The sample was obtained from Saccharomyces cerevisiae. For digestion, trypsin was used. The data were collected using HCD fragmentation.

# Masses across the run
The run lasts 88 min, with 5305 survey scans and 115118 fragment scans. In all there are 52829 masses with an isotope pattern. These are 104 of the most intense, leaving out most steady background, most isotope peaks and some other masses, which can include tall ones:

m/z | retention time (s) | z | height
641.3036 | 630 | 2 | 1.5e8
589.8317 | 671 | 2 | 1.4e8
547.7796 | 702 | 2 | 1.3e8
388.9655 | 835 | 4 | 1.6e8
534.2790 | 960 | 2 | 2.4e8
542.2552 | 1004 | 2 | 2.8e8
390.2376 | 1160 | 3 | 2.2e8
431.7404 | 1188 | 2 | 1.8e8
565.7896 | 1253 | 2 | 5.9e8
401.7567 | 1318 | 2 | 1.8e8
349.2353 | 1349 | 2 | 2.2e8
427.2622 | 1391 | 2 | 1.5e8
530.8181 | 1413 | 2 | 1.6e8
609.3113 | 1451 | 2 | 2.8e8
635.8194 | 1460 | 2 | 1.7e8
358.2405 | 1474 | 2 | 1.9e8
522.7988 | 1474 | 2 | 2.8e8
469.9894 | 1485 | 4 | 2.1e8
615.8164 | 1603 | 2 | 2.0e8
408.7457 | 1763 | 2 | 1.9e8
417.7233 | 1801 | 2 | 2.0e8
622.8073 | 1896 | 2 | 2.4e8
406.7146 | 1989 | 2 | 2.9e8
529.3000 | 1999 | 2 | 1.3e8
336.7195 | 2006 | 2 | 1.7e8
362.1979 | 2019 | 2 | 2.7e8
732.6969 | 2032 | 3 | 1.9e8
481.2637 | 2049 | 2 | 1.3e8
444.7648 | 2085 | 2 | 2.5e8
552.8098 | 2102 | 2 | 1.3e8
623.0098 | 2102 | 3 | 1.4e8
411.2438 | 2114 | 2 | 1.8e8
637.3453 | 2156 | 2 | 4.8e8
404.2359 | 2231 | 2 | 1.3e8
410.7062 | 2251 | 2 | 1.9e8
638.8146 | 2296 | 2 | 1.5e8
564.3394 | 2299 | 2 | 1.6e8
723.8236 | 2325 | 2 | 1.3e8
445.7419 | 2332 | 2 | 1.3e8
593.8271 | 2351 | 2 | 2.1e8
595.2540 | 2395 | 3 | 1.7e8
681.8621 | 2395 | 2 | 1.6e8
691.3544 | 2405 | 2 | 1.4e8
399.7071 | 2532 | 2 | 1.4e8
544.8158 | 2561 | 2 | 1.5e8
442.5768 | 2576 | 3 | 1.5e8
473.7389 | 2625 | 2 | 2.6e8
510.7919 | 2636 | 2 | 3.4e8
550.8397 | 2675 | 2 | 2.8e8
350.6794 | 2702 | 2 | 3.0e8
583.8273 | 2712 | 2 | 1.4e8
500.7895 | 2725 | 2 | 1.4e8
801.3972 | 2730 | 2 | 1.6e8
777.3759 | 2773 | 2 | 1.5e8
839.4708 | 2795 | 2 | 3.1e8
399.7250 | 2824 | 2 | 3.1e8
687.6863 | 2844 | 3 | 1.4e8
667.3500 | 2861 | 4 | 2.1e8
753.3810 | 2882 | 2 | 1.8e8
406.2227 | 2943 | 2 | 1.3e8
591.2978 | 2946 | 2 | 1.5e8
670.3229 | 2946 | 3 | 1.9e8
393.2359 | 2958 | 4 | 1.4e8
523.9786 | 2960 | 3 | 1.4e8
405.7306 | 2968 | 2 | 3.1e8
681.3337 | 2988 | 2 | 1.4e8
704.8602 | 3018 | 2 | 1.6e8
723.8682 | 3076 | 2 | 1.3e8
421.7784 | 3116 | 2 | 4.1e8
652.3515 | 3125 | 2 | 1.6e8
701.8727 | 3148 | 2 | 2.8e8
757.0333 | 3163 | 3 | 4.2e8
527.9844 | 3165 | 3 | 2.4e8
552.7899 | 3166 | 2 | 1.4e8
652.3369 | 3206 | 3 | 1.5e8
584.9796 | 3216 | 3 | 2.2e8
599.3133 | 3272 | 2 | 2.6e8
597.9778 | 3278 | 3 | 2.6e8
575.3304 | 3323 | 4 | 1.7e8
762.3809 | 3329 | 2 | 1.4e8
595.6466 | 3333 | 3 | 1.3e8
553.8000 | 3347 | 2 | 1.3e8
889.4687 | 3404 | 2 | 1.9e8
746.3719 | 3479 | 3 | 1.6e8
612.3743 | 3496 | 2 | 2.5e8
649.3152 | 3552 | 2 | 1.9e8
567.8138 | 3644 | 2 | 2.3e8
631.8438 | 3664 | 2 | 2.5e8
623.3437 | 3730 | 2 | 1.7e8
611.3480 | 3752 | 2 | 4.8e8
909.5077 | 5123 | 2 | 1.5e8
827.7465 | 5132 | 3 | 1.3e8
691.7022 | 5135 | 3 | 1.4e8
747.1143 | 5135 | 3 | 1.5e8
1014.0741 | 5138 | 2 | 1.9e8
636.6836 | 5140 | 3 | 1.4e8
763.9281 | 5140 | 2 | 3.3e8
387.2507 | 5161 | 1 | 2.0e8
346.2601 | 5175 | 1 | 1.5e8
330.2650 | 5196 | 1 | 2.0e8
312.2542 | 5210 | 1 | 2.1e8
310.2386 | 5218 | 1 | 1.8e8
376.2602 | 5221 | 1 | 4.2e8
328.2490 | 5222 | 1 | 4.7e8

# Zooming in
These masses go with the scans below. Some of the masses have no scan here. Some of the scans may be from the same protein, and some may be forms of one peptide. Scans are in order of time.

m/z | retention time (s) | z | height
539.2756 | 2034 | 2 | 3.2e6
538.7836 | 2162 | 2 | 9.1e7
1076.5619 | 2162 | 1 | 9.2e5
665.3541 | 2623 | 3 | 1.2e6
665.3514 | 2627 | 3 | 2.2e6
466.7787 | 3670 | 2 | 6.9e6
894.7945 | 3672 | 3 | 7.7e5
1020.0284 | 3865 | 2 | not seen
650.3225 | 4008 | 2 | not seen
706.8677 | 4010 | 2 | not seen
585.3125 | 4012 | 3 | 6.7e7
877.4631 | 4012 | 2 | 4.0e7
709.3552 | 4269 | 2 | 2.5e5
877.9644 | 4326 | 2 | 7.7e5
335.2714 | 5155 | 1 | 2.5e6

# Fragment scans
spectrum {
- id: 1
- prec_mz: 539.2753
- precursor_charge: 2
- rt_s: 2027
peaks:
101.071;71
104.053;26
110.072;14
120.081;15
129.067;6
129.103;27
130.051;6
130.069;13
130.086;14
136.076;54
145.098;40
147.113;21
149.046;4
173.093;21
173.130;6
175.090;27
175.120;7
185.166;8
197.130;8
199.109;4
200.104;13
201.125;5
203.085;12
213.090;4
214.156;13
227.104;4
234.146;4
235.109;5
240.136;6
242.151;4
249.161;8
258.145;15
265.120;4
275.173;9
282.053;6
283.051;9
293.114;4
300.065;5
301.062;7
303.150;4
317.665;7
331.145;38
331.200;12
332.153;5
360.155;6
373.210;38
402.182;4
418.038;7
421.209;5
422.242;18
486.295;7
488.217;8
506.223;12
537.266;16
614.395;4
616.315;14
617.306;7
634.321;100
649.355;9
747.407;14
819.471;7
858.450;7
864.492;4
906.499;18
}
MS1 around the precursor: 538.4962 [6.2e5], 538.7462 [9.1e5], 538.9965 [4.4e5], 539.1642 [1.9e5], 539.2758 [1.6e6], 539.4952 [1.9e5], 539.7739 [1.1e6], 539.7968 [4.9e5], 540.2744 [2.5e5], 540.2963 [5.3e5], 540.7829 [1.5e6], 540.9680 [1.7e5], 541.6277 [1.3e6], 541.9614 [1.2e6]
What it could be:
  MAQIPN(+0.98)FQK - 98%
Protein: Rotenone-insensitive NADH-ubiquinone oxidoreductase, mitochondrial (NDI1, P32340)
Peak labels: 147.113 (y1 +K) | 275.173 (y2 +Q) | 422.242 (y3 +F) | 537.266 (y4 +N(+0.98)) | 634.321 (y5 +P) | 317.665 (y5(2+)) | 747.407 (y6 +I) | 203.085 (b2 +MA) | 331.145 (b3 +Q) | 129.103 (y1-H2O) | 130.086 (y1-NH3) | 258.145 (y2-NH3) | 175.090 (a2) | 303.150 (a3) | 360.155 (int. PN(+0.98)F) | 488.217 (int. PN(+0.98)FQ) | 101.071 (Q immonium) | 104.053 (M immonium) | 120.081 (F immonium)

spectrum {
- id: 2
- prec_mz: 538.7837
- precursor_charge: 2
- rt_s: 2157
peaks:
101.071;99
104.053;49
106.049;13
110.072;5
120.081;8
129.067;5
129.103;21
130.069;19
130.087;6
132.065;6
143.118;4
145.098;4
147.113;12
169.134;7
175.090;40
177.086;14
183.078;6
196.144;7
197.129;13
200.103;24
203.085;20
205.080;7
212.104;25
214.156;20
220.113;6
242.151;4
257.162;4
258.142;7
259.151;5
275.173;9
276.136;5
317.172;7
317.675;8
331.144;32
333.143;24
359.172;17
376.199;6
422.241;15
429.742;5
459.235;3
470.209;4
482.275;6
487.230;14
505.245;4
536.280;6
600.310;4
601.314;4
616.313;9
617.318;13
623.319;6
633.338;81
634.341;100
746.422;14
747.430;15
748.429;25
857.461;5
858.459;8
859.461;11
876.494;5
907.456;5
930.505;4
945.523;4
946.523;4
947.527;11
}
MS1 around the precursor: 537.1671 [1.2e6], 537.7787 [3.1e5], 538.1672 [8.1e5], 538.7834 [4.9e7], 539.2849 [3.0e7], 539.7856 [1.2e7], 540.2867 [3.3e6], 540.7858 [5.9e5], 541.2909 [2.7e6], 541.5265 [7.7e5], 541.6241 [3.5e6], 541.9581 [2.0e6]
Against scan 1, the neutral mass is about 0.98 Da lighter. Shared peaks include scan 1's b2, b3, y1, y2 and y3. Shifted by that mass, divided by the ion's charge: that scan's y4 to 536.280, y5 to 633.338, y5(2+) to 317.172, y6 to 746.422.
What it could be:
  MAQIPNFQK - 99%
Protein: Rotenone-insensitive NADH-ubiquinone oxidoreductase, mitochondrial (NDI1, P32340)
Peak labels: 147.113 (y1 +K) | 275.173 (y2 +Q) | 422.241 (y3 +F) | 536.280 (y4 +N) | 633.338 (y5 +P) | 317.172 (y5(2+)) | 746.422 (y6 +I) | 945.523 (y8 +AQ) | 203.085 (b2 +MA) | 331.144 (b3 +Q) | 129.103 (y1-H2O) | 130.087 (y1-NH3) | 257.162 (y2-H2O) | 616.313 (y5-NH3) | 857.461 (y7-NH3) | 175.090 (a2) | 359.172 (int. PNF) | 487.230 (int. PNFQ) | 101.071 (Q immonium) | 104.053 (M immonium) | 120.081 (F immonium) | 946.523 (y8 isotope)

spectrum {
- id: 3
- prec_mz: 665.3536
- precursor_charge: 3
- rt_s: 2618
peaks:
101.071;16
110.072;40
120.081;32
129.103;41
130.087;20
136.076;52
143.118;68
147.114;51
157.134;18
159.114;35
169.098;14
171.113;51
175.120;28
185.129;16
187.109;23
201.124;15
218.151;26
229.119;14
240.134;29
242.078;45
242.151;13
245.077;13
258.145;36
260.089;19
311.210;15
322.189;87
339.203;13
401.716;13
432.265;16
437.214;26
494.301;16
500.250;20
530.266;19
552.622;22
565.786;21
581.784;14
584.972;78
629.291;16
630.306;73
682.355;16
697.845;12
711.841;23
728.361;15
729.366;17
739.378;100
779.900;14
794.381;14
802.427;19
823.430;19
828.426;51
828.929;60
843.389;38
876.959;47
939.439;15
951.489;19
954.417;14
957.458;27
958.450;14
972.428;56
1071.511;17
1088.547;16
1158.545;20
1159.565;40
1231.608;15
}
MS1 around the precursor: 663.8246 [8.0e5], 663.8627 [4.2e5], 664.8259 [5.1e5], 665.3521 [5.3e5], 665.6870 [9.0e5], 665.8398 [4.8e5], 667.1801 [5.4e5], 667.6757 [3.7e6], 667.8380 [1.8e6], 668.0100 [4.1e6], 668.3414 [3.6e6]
What it could be:
  AGLPPTAQVAHQEAEYLAK - 99%
Protein: Rotenone-insensitive NADH-ubiquinone oxidoreductase, mitochondrial (NDI1, P32340)
Peak labels: 147.114 (y1 +K) | 218.151 (y2 +A) | 494.301 (y4 +YL) | 823.430 (y7 +EAE) | 951.489 (y8 +Q) | 1088.547 (y9 +H) | 1159.565 (y10 +A) | 729.366 (y13(2+) +AQV) | 779.900 (y14(2+) +T) | 828.426 (y15(2+) +P) | 876.959 (y16(2+) +P) | 584.972 (y16(3+)) | 242.151 (b3 +AGL) | 339.203 (b4 +P) | 129.103 (y1-H2O) | 130.087 (y1-NH3) | 201.124 (y2-NH3) | 1071.511 (y9-NH3) | 101.071 (a2) | 311.210 (a4) | 110.072 (H immonium) | 136.076 (Y immonium) | 828.929 (y15(2+) isotope)

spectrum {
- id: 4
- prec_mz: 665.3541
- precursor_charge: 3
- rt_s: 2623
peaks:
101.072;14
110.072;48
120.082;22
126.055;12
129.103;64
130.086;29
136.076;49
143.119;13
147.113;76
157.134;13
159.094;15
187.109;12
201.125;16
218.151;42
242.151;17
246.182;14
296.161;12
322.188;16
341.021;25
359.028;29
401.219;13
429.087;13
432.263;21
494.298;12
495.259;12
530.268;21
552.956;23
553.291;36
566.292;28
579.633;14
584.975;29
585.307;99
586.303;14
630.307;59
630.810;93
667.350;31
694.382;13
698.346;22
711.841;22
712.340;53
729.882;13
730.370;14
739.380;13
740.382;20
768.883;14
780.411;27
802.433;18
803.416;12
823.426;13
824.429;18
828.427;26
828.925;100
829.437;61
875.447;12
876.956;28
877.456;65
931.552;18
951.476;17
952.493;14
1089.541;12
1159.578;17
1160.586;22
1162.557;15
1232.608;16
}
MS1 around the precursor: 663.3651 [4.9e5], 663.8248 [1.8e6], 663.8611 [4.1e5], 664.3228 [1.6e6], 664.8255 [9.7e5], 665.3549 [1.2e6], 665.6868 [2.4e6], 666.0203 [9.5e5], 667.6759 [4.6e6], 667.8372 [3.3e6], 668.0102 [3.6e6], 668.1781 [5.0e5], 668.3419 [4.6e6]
Same precursor as scan 3 and at about the same time. Recurring here: that scan's y2, y4, y7, y8, y10, y15(2+), y16(2+) and y16(3+).
What it could be:
  AGLPPTAQVAHQEAEYLAK - 99%
Protein: Rotenone-insensitive NADH-ubiquinone oxidoreductase, mitochondrial (NDI1, P32340)
Peak labels: 147.113 (y1 +K) | 218.151 (y2 +A) | 494.298 (y4 +YL) | 694.382 (y6 +AE) | 823.426 (y7 +E) | 951.476 (y8 +Q) | 1159.578 (y10 +AH) | 828.427 (y15(2+)) | 876.956 (y16(2+) +P) | 584.975 (y16(3+)) | 242.151 (b3 +AGL) | 129.103 (y1-H2O) | 130.086 (y1-NH3) | 201.125 (y2-NH3) | 101.072 (a2) | 296.161 (int. PPT) | 495.259 (int. PPTAQ) | 110.072 (H immonium) | 136.076 (Y immonium) | 1160.586 (y10 isotope)

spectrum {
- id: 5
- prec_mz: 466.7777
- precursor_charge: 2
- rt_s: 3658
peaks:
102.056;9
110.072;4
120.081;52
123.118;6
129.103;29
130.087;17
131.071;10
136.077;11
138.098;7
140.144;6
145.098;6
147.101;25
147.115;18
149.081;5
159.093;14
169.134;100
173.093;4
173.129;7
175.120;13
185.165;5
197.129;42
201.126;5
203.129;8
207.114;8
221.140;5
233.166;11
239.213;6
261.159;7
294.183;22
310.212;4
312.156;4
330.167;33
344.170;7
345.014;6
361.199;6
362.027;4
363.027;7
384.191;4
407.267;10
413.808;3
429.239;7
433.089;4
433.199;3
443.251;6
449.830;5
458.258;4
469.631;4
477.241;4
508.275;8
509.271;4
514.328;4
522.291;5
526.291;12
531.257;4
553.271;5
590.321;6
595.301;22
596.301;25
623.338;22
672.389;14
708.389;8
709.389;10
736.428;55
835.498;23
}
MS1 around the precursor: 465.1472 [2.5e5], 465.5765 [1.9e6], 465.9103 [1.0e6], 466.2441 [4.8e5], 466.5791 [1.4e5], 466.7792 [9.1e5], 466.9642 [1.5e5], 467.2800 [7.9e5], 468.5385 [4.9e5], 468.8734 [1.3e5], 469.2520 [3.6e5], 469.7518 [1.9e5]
What it could be:
  PVITDLFK - 99%
Protein: Rotenone-insensitive NADH-ubiquinone oxidoreductase, mitochondrial (NDI1, P32340)
Peak labels: 147.115 (y1 +K) | 294.183 (y2 +F) | 407.267 (y3 +L) | 522.291 (y4 +D) | 623.338 (y5 +T) | 736.428 (y6 +I) | 835.498 (y7 +V) | 197.129 (b2 +PV) | 310.212 (b3 +I) | 526.291 (b5 +TD) | 129.103 (y1-H2O) | 130.087 (y1-NH3) | 508.275 (b5-H2O) | 169.134 (a2) | 458.258 (precursor-NH3(2+)) | 233.166 (int. LF-CO) | 261.159 (int. LF) | 312.156 (int. ITD-H2O) | 330.167 (int. ITD) | 429.239 (int. VITD) | 443.251 (int. ITDL) | 120.081 (F immonium)

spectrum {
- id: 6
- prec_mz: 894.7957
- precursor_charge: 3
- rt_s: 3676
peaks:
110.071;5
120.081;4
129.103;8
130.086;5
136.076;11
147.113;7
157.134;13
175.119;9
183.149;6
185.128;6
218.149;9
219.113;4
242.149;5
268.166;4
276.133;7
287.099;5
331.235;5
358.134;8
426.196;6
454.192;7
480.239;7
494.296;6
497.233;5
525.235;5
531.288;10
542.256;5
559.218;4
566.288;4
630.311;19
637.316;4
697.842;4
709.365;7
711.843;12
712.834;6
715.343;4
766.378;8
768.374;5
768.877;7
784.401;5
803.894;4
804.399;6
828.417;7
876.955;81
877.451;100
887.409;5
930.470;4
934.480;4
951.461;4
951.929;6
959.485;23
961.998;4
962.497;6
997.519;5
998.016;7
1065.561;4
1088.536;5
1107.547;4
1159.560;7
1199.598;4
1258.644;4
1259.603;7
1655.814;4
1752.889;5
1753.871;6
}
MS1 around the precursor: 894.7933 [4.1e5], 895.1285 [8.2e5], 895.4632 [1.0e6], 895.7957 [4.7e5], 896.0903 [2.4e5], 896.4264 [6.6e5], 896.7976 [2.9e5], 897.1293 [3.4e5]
Compared with scan 4, the neutral mass is about 688.32 Da heavier. Recurring here: that scan's y1, y2, y4, y8, y10, y15(2+) and y16(2+). Moved by the same mass: scan 4's b3 to 930.470 (b10 here).
What it could be:
  AIGDNAFAGLPPTAQVAHQEAEYLAK - 99%
Protein: Rotenone-insensitive NADH-ubiquinone oxidoreductase, mitochondrial (NDI1, P32340)
Peak labels: 147.113 (y1 +K) | 218.149 (y2 +A) | 331.235 (y3 +L) | 494.296 (y4 +Y) | 951.461 (y8) | 1088.536 (y9 +H) | 1159.560 (y10 +A) | 1258.644 (y11 +V) | 1655.814 (y15) | 828.417 (y15(2+)) | 1752.889 (y16 +P) | 876.955 (y16(2+)) | 961.998 (y18(2+) +GL) | 997.519 (y19(2+) +A) | 185.128 (b2 +AI) | 242.149 (b3 +G) | 542.256 (b6 +DNA) | 930.470 (b10) | 129.103 (y1-H2O) | 130.086 (y1-NH3) | 454.192 (b5-NH3) | 525.235 (b6-NH3) | 1107.547 (b12-NH3) | 1259.603 (b25-H2O(2+)) | 157.134 (a2) | 219.113 (int. AF) | 268.166 (int. GLP) | 276.133 (int. FAG) | 287.099 (int. GDN) | 358.134 (int. GDNA) | 110.071 (H immonium) | 120.081 (F immonium) | 136.076 (Y immonium) | 877.451 (y16(2+) isotope) | 962.497 (y18(2+) isotope) | 998.016 (y19(2+) isotope)

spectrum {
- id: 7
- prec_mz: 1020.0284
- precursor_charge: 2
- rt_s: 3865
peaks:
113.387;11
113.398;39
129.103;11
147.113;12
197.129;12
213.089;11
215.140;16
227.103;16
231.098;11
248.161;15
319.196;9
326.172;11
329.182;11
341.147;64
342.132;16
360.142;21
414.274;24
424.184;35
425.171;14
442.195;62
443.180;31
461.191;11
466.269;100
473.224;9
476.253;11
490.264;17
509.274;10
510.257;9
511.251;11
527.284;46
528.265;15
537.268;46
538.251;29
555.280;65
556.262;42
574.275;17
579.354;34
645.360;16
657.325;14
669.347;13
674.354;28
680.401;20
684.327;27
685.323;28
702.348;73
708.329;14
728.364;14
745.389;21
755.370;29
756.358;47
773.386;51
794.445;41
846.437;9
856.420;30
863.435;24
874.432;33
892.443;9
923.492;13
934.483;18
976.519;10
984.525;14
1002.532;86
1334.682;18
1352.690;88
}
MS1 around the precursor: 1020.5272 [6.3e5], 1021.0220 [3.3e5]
What it could be:
  ITEETIPYGTLIW(+31.99)ATGNK - 40%
Protein: Rotenone-insensitive NADH-ubiquinone oxidoreductase, mitochondrial (NDI1, P32340), if the peptide is right
Peak labels: 147.113 (y1 +K) | 490.264 (y5) | 708.329 (y6 +W(+31.99)) | 1352.690 (y12) | 215.140 (b2 +IT) | 473.224 (b4 +EE) | 574.275 (b5 +T) | 129.103 (y1-H2O) | 509.274 (y9-H2O(2+)) | 1334.682 (y12-H2O) | 197.129 (b2-H2O) | 326.172 (b3-H2O) | 556.262 (b5-H2O) | 669.347 (b6-H2O)

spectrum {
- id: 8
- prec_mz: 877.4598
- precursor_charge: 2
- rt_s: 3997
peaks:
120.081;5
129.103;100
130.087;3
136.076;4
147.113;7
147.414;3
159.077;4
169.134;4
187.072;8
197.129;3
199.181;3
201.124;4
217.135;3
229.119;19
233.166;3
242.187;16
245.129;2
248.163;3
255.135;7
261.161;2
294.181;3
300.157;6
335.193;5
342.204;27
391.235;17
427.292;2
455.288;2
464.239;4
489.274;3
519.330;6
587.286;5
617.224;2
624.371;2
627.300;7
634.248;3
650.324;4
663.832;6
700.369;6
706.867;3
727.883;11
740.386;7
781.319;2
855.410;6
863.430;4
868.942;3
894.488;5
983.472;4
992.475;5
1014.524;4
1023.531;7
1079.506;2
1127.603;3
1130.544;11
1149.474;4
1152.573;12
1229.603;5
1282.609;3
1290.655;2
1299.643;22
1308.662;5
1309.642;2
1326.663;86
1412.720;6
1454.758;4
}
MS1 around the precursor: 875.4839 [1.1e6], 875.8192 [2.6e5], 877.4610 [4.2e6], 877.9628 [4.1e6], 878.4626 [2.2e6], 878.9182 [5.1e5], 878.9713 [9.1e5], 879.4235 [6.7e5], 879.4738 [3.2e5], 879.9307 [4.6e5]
What it could be:
  IDLLFEENNFKPFK - 90%
Protein: Rotenone-insensitive NADH-ubiquinone oxidoreductase, mitochondrial (NDI1, P32340)
Peak labels: 147.113 (y1 +K) | 294.181 (y2 +F) | 391.235 (y3 +P) | 519.330 (y4 +K) | 894.488 (y7 +NNF) | 1023.531 (y8 +E) | 1152.573 (y9 +E) | 1299.643 (y10 +F) | 650.324 (y10(2+)) | 1412.720 (y11 +L) | 706.867 (y11(2+)) | 229.119 (b2 +ID) | 342.204 (b3 +L) | 455.288 (b4 +L) | 129.103 (y1-H2O) | 130.087 (y1-NH3) | 1282.609 (y10-NH3) | 201.124 (a2) | 427.292 (a4) | 489.274 (int. DLLF) | 120.081 (F immonium)

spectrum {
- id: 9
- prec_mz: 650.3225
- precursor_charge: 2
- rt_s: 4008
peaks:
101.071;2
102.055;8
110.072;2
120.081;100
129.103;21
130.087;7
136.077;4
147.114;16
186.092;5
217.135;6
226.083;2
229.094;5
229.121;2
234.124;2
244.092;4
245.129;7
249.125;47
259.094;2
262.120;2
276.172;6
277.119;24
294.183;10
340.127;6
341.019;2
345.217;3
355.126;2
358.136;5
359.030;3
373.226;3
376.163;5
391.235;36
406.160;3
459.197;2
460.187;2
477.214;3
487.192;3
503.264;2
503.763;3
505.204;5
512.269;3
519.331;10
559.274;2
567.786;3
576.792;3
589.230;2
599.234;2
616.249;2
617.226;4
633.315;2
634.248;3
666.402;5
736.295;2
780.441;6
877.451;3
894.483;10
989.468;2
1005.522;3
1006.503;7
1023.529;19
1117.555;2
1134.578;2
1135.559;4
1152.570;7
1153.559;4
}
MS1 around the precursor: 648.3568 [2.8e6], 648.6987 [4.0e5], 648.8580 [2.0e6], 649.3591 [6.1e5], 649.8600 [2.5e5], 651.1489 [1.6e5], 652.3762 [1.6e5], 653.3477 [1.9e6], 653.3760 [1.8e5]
Compared with scan 8, the neutral mass is about 454.27 Da lighter. Recurring here: that scan's y1, y2, y3, y4, y7, y8 and y9.
What it could be:
  FEENNFKPFK - 99%
Protein: Rotenone-insensitive NADH-ubiquinone oxidoreductase, mitochondrial (NDI1, P32340)
Peak labels: 147.114 (y1 +K) | 294.183 (y2 +F) | 391.235 (y3 +P) | 519.331 (y4 +K) | 666.402 (y5 +F) | 780.441 (y6 +N) | 894.483 (y7 +N) | 1023.529 (y8 +E) | 512.269 (y8(2+)) | 1152.570 (y9 +E) | 576.792 (y9(2+)) | 277.119 (b2 +FE) | 406.160 (b3 +E) | 634.248 (b5 +NN) | 129.103 (y1-H2O) | 130.087 (y1-NH3) | 276.172 (y2-H2O) | 373.226 (y3-H2O) | 877.451 (y7-NH3) | 1005.522 (y8-H2O) | 1006.503 (y8-NH3) | 503.264 (y8-H2O(2+)) | 567.786 (y9-H2O(2+)) | 617.226 (b5-NH3) | 249.125 (a2) | 217.135 (int. PF-CO) | 226.083 (int. EN-H2O) | 229.094 (int. NN) | 234.124 (int. NF-CO) | 244.092 (int. EN) | 245.129 (int. PF) | 259.094 (int. EE) | 262.120 (int. NF) | 340.127 (int. ENN-H2O) | 358.136 (int. ENN) | 376.163 (int. NNF) | 505.204 (int. ENNF) | 102.055 (E immonium) | 120.081 (F immonium) | 503.763 (y8-H2O(2+) isotope)

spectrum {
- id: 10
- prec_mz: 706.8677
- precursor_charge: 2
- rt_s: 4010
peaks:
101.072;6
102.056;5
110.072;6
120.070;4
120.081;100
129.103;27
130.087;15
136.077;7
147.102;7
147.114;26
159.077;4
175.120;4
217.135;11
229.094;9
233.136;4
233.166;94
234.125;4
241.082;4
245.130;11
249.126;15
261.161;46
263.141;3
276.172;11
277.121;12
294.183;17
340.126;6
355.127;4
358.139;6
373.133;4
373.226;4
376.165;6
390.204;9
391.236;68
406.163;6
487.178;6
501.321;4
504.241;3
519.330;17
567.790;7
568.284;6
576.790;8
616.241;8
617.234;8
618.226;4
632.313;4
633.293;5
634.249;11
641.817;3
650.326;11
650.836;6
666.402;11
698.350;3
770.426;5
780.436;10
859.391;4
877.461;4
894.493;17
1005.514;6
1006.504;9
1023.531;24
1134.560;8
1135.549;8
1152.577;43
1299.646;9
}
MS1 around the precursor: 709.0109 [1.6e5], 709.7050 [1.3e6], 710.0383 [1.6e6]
Compared with scan 9, this peptide measures about 113.09 Da heavier. Shared peaks include that scan's y2, y3, y4, y5, y7, y8, y9 and y9(2+). Shifted by that mass: scan 9's b2 to 390.204 (b3 here).
What it could be:
  LFEENNFKPFK - 99%
Protein: Rotenone-insensitive NADH-ubiquinone oxidoreductase, mitochondrial (NDI1, P32340)
Peak labels: 147.114 (y1 +K) | 294.183 (y2 +F) | 391.236 (y3 +P) | 519.330 (y4 +K) | 666.402 (y5 +F) | 894.493 (y7 +NN) | 1023.531 (y8 +E) | 1152.577 (y9 +E) | 576.790 (y9(2+)) | 1299.646 (y10 +F) | 650.326 (y10(2+)) | 261.161 (b2 +LF) | 390.204 (b3 +E) | 633.293 (b5 +EN) | 129.103 (y1-H2O) | 130.087 (y1-NH3) | 276.172 (y2-H2O) | 373.226 (y3-H2O) | 501.321 (y4-H2O) | 877.461 (y7-NH3) | 1005.514 (y8-H2O) | 1006.504 (y8-NH3) | 1134.560 (y9-H2O) | 1135.549 (y9-NH3) | 567.790 (y9-H2O(2+)) | 568.284 (y9-NH3(2+)) | 641.817 (y10-NH3(2+)) | 233.166 (a2) | 698.350 (precursor-NH3(2+)) | 217.135 (int. PF-CO) | 229.094 (int. NN) | 245.130 (int. PF) | 249.126 (int. FE-CO) | 277.121 (int. FE) | 340.126 (int. ENN-H2O) | 358.139 (int. ENN) | 376.165 (int. NNF) | 406.163 (int. FEE) | 487.178 (int. EENN) | 102.056 (E immonium) | 120.081 (F immonium)

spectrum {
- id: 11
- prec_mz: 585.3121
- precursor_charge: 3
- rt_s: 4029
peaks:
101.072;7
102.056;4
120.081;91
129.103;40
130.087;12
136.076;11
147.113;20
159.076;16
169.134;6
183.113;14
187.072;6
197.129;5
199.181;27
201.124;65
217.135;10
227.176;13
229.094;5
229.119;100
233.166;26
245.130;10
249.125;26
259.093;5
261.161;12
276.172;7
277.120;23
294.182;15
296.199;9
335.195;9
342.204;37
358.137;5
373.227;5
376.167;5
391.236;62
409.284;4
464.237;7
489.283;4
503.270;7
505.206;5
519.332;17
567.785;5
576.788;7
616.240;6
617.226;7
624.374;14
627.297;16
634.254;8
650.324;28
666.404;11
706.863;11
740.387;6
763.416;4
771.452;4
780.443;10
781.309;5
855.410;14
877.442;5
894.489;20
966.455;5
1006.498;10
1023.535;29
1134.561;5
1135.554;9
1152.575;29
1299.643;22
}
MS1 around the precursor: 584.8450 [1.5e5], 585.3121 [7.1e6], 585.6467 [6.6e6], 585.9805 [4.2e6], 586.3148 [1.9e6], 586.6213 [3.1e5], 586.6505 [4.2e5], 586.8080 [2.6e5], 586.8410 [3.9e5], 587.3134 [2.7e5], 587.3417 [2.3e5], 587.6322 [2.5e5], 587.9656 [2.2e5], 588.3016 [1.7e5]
The same neutral mass as scan 8, at another charge. Shared peaks include that scan's y3, y4, y7, y8, y9, y10, y10(2+) and y11(2+).
What it could be:
  IDLLFEENNFKPFK - 99%
Protein: Rotenone-insensitive NADH-ubiquinone oxidoreductase, mitochondrial (NDI1, P32340)
Peak labels: 147.113 (y1 +K) | 294.182 (y2 +F) | 391.236 (y3 +P) | 519.332 (y4 +K) | 666.404 (y5 +F) | 780.443 (y6 +N) | 894.489 (y7 +N) | 1023.535 (y8 +E) | 1152.575 (y9 +E) | 576.788 (y9(2+)) | 1299.643 (y10 +F) | 650.324 (y10(2+)) | 706.863 (y11(2+) +L) | 763.416 (y12(2+) +L) | 229.119 (b2 +ID) | 342.204 (b3 +L) | 129.103 (y1-H2O) | 130.087 (y1-NH3) | 276.172 (y2-H2O) | 373.227 (y3-H2O) | 1006.498 (y8-NH3) | 1134.561 (y9-H2O) | 1135.554 (y9-NH3) | 567.785 (y9-H2O(2+)) | 201.124 (a2) | 199.181 (int. LL-CO) | 217.135 (int. PF-CO) | 227.176 (int. LL) | 229.094 (int. NN) | 233.166 (int. LF-CO) | 245.130 (int. PF) | 249.125 (int. FE-CO) | 259.093 (int. EE) | 261.161 (int. LF) | 277.120 (int. FE) | 358.137 (int. ENN) | 505.206 (int. ENNF) | 102.056 (E immonium) | 120.081 (F immonium)

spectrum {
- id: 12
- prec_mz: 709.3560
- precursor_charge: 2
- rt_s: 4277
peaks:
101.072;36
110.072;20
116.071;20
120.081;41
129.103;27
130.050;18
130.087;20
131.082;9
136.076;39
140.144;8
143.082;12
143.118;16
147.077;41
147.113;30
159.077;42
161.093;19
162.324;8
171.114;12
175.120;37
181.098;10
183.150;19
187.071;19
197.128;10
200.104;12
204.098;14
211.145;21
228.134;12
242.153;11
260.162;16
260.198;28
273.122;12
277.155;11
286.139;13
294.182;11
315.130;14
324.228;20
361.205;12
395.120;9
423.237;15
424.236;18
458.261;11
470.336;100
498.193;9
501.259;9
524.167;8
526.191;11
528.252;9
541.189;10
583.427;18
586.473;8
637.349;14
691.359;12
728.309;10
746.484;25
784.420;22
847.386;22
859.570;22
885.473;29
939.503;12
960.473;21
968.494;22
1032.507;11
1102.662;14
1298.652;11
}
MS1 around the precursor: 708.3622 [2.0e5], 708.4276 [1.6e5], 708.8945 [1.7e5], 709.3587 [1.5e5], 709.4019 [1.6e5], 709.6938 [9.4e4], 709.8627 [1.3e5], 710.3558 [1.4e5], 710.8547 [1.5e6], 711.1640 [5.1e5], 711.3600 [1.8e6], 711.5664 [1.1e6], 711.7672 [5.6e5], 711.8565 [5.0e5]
What it could be:
  TGGGLM(+15.99)TFYLWR - 99%
Protein: Rotenone-insensitive NADH-ubiquinone oxidoreductase, mitochondrial (NDI1, P32340)
Peak labels: 175.120 (y1 +R) | 361.205 (y2 +W) | 637.349 (y4 +YL) | 784.420 (y5 +F) | 885.473 (y6 +T) | 1032.507 (y7 +M(+15.99)) | 159.077 (b2 +TG) | 273.122 (b4 +GG) | 1298.652 (y11-H2O) | 131.082 (a2) | 228.134 (int. GGL) | 120.081 (F immonium) | 136.076 (Y immonium)

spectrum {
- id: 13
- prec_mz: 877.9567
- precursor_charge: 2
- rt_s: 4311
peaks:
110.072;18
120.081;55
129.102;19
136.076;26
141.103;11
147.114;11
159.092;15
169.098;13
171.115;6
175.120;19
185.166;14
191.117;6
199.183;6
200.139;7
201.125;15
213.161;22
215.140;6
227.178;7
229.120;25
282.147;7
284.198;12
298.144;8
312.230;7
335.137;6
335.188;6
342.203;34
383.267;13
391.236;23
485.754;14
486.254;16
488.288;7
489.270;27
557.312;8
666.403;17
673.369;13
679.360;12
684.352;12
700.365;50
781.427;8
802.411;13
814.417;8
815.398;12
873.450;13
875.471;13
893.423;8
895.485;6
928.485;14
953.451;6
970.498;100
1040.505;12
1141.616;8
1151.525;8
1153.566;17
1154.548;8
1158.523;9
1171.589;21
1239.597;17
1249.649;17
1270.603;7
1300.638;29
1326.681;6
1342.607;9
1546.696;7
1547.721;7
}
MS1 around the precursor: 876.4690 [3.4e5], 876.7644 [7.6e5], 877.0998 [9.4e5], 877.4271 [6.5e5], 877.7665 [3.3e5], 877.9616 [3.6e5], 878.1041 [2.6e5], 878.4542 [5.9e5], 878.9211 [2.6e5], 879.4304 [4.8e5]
Compared with scan 11, this peptide measures about 0.98 Da heavier. The peaks in common include that scan's b2, b3, y1, y3 and y5. Shifted by that mass: that scan's y6 to 781.427, y7 to 895.485, y9 to 1153.566, y10 to 1300.638.
What it could be:
  IDLLFEENN(+0.98)FKPFK - 98%
Protein: Rotenone-insensitive NADH-ubiquinone oxidoreductase, mitochondrial (NDI1, P32340)
Peak labels: 147.114 (y1 +K) | 391.236 (y3 +PF) | 666.403 (y5 +FK) | 781.427 (y6 +N(+0.98)) | 895.485 (y7 +N) | 1153.566 (y9 +EE) | 1300.638 (y10 +F) | 229.120 (b2 +ID) | 342.203 (b3 +L) | 129.102 (y1-H2O) | 201.125 (a2) | 120.081 (F immonium)

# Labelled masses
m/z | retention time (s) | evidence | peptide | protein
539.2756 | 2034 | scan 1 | MAQIPN(+0.98)FQK | NDI1
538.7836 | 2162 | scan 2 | MAQIPNFQK | NDI1
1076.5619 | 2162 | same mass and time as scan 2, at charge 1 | MAQIPNFQK | NDI1
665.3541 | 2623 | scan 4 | AGLPPTAQVAHQEAEYLAK | NDI1
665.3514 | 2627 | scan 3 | AGLPPTAQVAHQEAEYLAK | NDI1
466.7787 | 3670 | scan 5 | PVITDLFK | NDI1
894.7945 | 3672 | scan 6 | AIGDNAFAGLPPTAQVAHQEAEYLAK | NDI1
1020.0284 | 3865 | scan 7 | ITEETIPYGTLIW(+31.99)ATGNK (only a guess) | NDI1, if the peptide is right
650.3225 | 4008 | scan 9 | FEENNFKPFK | NDI1
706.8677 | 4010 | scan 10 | LFEENNFKPFK | NDI1
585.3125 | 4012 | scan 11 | IDLLFEENNFKPFK | NDI1
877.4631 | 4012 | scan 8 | IDLLFEENNFKPFK | NDI1
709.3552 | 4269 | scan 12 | TGGGLM(+15.99)TFYLWR | NDI1
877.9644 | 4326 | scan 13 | IDLLFEENN(+0.98)FKPFK | NDI1
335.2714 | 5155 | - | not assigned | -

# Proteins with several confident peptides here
- Scans 1, 2, 3, 4, 5, 6, 8, 9, 10, 11, 12 and 13: 8 peptides of Rotenone-insensitive NADH-ubiquinone oxidoreductase, mitochondrial (NDI1, P32340). These scans cover residues 345-352, 380-405, 410-418, 427-440 and 468-479 of its 513 residues. Scan 7 may belong here too.